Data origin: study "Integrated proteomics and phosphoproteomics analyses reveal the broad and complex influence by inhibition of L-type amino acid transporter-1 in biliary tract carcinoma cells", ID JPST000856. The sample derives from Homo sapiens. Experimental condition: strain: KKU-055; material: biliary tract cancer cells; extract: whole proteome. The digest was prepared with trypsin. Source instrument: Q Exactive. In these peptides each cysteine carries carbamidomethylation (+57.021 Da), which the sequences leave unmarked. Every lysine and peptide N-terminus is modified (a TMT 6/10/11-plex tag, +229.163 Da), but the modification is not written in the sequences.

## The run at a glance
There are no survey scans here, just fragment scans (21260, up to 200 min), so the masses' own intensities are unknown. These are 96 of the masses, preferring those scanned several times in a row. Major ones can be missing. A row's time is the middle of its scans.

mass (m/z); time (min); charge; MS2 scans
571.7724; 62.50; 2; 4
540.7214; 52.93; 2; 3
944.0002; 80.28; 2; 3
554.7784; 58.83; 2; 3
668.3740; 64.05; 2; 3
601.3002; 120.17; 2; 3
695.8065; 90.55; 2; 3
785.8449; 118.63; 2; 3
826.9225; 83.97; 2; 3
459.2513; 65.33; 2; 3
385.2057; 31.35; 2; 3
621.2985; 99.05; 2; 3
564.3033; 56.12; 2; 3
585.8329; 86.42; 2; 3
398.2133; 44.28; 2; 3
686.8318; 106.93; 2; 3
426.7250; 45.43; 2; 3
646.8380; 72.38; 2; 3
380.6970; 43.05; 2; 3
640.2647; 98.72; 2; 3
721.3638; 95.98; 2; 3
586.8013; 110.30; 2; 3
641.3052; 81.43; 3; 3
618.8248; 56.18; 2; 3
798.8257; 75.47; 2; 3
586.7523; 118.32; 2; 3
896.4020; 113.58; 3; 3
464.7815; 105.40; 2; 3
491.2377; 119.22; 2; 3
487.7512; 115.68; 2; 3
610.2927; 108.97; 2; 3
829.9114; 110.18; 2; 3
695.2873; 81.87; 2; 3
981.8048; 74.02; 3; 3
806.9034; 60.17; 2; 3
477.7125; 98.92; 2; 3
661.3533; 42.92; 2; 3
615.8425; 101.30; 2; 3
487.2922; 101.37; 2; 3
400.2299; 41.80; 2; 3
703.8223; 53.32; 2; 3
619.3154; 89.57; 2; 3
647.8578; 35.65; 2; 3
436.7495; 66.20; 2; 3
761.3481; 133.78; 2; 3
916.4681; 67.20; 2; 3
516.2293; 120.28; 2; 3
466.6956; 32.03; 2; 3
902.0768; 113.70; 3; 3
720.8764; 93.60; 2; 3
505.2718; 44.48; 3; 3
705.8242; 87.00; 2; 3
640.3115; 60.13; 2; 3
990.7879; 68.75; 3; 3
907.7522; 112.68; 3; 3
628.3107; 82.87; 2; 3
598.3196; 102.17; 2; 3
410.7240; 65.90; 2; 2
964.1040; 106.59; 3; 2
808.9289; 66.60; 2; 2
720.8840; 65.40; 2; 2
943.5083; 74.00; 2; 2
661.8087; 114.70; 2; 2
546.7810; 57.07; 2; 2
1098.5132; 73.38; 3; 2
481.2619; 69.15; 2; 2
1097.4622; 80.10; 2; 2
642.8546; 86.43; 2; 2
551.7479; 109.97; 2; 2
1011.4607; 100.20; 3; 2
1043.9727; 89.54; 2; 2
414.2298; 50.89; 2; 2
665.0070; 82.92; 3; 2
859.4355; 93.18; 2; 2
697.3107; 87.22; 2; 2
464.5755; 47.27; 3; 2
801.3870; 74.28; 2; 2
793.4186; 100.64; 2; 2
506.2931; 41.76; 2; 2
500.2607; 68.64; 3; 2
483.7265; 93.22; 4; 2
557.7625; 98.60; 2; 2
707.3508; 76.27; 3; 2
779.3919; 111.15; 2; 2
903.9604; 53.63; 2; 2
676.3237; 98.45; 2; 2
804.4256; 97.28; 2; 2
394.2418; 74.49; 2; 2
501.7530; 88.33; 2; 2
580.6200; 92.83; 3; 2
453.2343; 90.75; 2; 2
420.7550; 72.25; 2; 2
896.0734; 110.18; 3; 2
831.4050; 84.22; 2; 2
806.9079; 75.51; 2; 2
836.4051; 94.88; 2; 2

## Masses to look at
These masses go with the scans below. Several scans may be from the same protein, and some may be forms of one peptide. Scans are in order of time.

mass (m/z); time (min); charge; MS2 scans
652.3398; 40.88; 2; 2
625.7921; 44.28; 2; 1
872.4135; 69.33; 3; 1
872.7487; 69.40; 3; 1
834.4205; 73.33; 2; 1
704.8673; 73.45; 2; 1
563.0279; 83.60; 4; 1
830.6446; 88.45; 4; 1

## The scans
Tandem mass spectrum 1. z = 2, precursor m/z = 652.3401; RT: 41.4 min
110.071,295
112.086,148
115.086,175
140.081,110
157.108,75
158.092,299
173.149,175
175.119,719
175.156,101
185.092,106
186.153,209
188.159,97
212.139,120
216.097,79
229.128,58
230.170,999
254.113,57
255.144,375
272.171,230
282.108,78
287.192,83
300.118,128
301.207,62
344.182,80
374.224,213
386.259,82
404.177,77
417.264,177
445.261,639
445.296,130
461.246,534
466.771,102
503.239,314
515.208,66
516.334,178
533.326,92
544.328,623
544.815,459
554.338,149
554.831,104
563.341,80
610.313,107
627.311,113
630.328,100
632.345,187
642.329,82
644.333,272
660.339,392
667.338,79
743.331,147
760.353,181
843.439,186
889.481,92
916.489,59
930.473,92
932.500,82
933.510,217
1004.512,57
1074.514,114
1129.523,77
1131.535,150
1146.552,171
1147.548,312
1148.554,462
Identified fragments: imm. R-NH3 = 112.086, y1-H2O = 157.108, y1-NH3 = 158.092, y1 = 175.119, y2-NH3 = 229.128, whole tag = 230.170, PSD-H2O internal = 282.108, b1 = 287.192, PSD internal = 300.118, b2 = 374.224, a3 = 417.264, b3 = 445.261, y4 = 461.246, PSDSQ internal = 515.208, a4 = 516.334, b4 = 544.328, y7-NH3 = 743.331, y7 = 760.353, b7 = 843.439, b8 = 930.473
Peptide candidates:
  GSAVPSDSQAR	0.90
Protein: Single-stranded DNA-binding protein 4 (SSBP4, Q9BWG4)

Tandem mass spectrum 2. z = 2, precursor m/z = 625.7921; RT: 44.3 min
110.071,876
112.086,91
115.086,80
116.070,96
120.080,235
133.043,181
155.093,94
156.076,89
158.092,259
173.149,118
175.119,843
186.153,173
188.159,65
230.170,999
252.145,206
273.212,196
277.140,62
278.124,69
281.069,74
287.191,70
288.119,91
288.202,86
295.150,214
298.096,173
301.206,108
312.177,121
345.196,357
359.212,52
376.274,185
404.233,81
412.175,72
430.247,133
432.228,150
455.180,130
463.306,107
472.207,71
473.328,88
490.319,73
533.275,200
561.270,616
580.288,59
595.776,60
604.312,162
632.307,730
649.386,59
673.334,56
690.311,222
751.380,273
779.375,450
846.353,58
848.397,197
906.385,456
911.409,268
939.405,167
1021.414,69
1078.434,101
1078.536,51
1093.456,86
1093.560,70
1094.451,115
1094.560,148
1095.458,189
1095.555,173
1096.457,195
Identified fragments: imm. H = 110.071, imm. R-NH3 = 112.086, imm. F = 120.080, imm. C(cam) = 133.043, y1-NH3 = 158.092, y1 = 175.119, whole tag = 230.170, SEA internal = 288.119, y2-NH3 = 295.150, CH internal = 298.096, y2 = 312.177, b1 = 345.196, a2 = 404.233, b2 = 432.228, y3-NH3 = 455.180, y3 = 472.207, a3 = 533.275, b3 = 561.270, a4 = 604.312, b4 = 632.307, y5 = 690.311, a5 = 751.380, b5 = 779.375, y7 = 906.385, a6 = 911.409, b6 = 939.405
Peptide candidates:
  DSEAFCHR	0.99
Protein: Cartilage-associated protein (CRTAP, O75718)

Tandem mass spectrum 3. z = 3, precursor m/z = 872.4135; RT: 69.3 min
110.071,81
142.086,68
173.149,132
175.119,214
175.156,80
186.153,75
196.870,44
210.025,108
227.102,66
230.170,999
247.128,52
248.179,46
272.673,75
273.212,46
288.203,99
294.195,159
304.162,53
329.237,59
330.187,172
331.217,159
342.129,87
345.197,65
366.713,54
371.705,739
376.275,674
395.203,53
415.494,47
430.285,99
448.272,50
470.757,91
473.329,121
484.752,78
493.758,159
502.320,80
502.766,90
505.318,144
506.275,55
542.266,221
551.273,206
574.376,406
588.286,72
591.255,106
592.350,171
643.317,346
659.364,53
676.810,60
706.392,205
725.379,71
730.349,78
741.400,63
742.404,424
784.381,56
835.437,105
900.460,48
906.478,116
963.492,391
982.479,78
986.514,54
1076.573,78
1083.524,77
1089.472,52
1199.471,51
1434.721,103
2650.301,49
Identified fragments: PE internal = 227.102, whole tag = 230.170, b3++ = 272.673, b4++ = 330.187, b1 = 331.217, PEN[Deamidated] internal = 342.129, b5-H2O++ = 371.705, y1 = 376.275, b7-H2O++ = 484.752, b7++ = 493.758, y2 = 505.318, b8-H2O++ = 542.266, b8++ = 551.273, y3 = 592.350, b4 = 659.364, y4 = 706.392, b5-H2O = 742.404, y5 = 835.437, y6 = 906.478, y7 = 963.492, b7 = 986.514, y8 = 1076.573, b8-H2O = 1083.524
Peptide candidates:
  TGRDTPEN[Deamidated]GET[Phospho]AIGAENSEK	0.90
Protein: Formin-binding protein 4 (FNBP4, Q8N3X1)

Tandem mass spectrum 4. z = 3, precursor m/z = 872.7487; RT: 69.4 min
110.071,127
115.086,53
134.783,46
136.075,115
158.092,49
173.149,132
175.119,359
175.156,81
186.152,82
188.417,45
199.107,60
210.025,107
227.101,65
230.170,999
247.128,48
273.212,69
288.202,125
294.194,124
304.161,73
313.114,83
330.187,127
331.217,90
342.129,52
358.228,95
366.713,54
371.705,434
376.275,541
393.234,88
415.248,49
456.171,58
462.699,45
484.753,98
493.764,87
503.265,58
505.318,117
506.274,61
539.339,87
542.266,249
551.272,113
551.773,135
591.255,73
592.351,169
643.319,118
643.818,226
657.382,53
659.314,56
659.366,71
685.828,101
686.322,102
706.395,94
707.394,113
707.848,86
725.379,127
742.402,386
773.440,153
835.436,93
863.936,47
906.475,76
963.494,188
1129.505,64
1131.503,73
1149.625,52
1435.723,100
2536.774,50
Identified fragments: whole tag = 230.170, b4++ = 330.187, b1 = 331.217, PEN[Deamidated] internal = 342.129, b5-H2O++ = 371.705, y1 = 376.275, b7-H2O++ = 484.753, b7++ = 493.764, y2 = 505.318, b8-H2O++ = 542.266, b8++ = 551.272, b8++ M+1 = 551.773, y3 = 592.351, b4 = 659.366, b11-H3PO4++ = 685.828, y4 = 706.395, y4 M+1 = 707.394, b5-H2O = 742.402, y5 = 835.436, y6 = 906.475, y7 = 963.494
Peptide candidates:
  TGRDTPEN[Deamidated]GET[Phospho]AIGAENSEK via the M+1 peak	0.75
  TGRDT[Phospho]PENGETAIGAENSEK via the M+2 peak	0.15
Protein: Formin-binding protein 4 (FNBP4, Q8N3X1)

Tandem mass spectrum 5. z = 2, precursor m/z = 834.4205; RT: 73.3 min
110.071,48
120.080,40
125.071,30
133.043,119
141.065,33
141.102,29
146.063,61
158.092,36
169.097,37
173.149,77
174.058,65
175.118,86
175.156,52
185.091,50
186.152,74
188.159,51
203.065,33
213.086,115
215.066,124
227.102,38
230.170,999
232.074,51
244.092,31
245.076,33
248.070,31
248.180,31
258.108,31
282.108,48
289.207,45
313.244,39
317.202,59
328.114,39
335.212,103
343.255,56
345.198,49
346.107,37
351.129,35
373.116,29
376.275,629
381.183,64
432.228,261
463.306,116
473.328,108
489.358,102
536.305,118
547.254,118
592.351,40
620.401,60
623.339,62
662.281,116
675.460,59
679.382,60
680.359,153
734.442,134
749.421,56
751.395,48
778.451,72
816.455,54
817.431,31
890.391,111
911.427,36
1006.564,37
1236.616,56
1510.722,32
Identified fragments: whole tag = 230.170, a1 = 289.207, b1 = 317.202, y1 = 376.275, b2 = 432.228, y2 = 463.306, b3 = 547.254, y3 = 592.351, b4 = 662.281, y4 = 679.382, y5 = 778.451, b6 = 890.391, y7 = 1006.564, y9 = 1236.616
Peptide candidates:
  SN[Deamidated]DDLDVSESK	0.99
Protein: NAD-dependent protein deacetylase sirtuin-1 (SIRT1, Q96EB6)

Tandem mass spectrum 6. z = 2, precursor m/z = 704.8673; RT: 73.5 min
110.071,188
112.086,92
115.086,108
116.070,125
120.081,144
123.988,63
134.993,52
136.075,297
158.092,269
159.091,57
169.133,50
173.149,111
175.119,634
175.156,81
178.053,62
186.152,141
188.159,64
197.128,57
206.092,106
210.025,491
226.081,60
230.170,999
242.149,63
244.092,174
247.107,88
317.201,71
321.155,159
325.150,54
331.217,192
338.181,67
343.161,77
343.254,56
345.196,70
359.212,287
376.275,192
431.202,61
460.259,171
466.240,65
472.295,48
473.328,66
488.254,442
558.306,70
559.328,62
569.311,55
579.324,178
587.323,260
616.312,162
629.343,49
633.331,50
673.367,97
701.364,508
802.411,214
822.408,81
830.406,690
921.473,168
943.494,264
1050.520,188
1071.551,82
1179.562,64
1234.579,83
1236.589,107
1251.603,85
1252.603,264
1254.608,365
Identified fragments: imm. R-NH3 = 112.086, imm. Y = 136.075, y1-NH3 = 158.092, y1 = 175.119, NE-H2O internal = 226.081, whole tag = 230.170, LQ internal = 242.149, NE internal = 244.092, y2-NH3 = 321.155, EVN-H2O internal = 325.150, a1 = 331.217, y2 = 338.181, EVN internal = 343.161, b1 = 359.212, a2 = 460.259, y3 = 466.240, b2 = 488.254, a3 = 559.328, b3-H2O = 569.311, y4 = 579.324, b3 = 587.323, a4 = 673.367, b4 = 701.364, a5 = 802.411, y6 = 822.408, b5 = 830.406, y7 = 921.473, b6 = 943.494, y8 = 1050.520, b7 = 1071.551
Peptide candidates:
  EEVNELQYR	0.99
Protein: Protein Spindly (SPDL1, Q96EA4)

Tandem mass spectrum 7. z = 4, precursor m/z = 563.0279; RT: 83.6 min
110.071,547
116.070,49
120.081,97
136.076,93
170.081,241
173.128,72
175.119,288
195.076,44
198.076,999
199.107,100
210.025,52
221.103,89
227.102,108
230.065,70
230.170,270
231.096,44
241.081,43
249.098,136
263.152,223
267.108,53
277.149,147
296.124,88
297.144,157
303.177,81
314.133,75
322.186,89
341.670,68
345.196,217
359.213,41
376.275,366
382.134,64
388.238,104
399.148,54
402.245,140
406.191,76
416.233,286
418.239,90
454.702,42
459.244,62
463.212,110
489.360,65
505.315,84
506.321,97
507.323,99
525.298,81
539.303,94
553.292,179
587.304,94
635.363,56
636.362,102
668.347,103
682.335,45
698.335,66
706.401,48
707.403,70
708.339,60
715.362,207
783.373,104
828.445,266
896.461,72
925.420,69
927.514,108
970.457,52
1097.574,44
Identified fragments: imm. H = 110.071, y1 = 175.119, whole tag = 230.170, b3++ = 277.149, PES-H2O internal = 296.124, y2 = 303.177, PES internal = 314.133, b4++ = 341.670, b1 = 345.196, DEH internal = 382.134, a2 = 388.238, y3 = 402.245, b5++ = 406.191, b2 = 416.233, b6-NH3++ = 454.702, b6++ = 463.212, a3 = 525.298, y4 = 539.303, b3 = 553.292, y5 = 668.347, b4 = 682.335, y6 = 783.373, y7 = 896.461, b6 = 925.420
Peptide candidates:
  DAHEENPESILDEHVQR via the M+2 peak	0.99
Protein: Axin-1 (AXIN1, O15169)

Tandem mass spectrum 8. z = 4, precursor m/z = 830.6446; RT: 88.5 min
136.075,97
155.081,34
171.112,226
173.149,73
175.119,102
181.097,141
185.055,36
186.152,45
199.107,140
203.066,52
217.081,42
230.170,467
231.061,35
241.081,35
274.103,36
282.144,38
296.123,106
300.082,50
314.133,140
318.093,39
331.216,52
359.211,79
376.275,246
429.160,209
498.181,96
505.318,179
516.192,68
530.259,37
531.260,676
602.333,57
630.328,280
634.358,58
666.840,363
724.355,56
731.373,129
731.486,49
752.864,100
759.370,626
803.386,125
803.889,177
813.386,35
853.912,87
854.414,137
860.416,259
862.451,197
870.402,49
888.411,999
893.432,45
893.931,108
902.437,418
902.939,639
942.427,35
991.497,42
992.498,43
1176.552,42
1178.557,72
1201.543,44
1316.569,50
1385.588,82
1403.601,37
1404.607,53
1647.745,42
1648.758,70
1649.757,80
Identified fragments: PT-CO internal = 171.112, PT-H2O internal = 181.097, DS-H2O internal = 185.055, PT internal = 199.107, DS internal = 203.066, TD internal = 217.081, whole tag = 230.170, DD internal = 231.061, TGD internal = 274.103, PTD-H2O internal = 296.123, DDS-H2O internal = 300.082, PTD internal = 314.133, DDS internal = 318.093, a1 = 331.216, b1 = 359.211, y1 = 376.275, PTDD internal = 429.160, y2 = 505.318, PTDDS internal = 516.192, b3 = 531.260, a4 = 602.333, b4 = 630.328, y3 = 634.358, y10++ = 666.840, y11++ = 724.355, a5 = 731.373, y12++ = 752.864, b5 = 759.370, y13++ = 803.386, y13++ M+1 = 803.889, y14++ = 853.912, y14++ M+1 = 854.414, a6 = 860.416, y5 = 862.451, b6-H2O = 870.402, b6 = 888.411, y15-H2O++ = 893.432, y15-NH3++ = 893.931, y15++ = 902.437, y15++ M+1 = 902.939, y6 = 991.497, y6 M+1 = 992.498, b9 = 1201.543, b10 = 1316.569, b11-H2O = 1385.588, b11 = 1403.601, b11 M+1 = 1404.607
Peptide candidates:
  EGDVEEPTDDSLPTTGDAGGREPMEEK	0.99
Protein: General transcription factor 3C polypeptide 4 (GTF3C4, Q9UKN8)

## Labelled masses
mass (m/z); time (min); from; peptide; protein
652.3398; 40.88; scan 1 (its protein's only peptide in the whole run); GSAVPSDSQAR; SSBP4 (rests on one peptide)
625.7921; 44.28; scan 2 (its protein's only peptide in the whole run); DSEAFCHR; CRTAP (rests on one peptide)
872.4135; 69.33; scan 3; TGRDTPEN[Deamidated]GET[Phospho]AIGAENSEK; FNBP4
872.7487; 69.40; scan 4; TGRDTPEN[Deamidated]GET[Phospho]AIGAENSEK via the M+1 peak (modification uncertain); FNBP4
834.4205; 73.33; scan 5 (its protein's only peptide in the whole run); SN[Deamidated]DDLDVSESK; SIRT1 (rests on one peptide)
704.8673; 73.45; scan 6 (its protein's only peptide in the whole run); EEVNELQYR; SPDL1 (rests on one peptide)
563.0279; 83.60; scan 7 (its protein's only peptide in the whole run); DAHEENPESILDEHVQR via the M+2 peak; AXIN1 (rests on one peptide)
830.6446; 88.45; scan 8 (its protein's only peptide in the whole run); EGDVEEPTDDSLPTTGDAGGREPMEEK; GTF3C4 (rests on one peptide)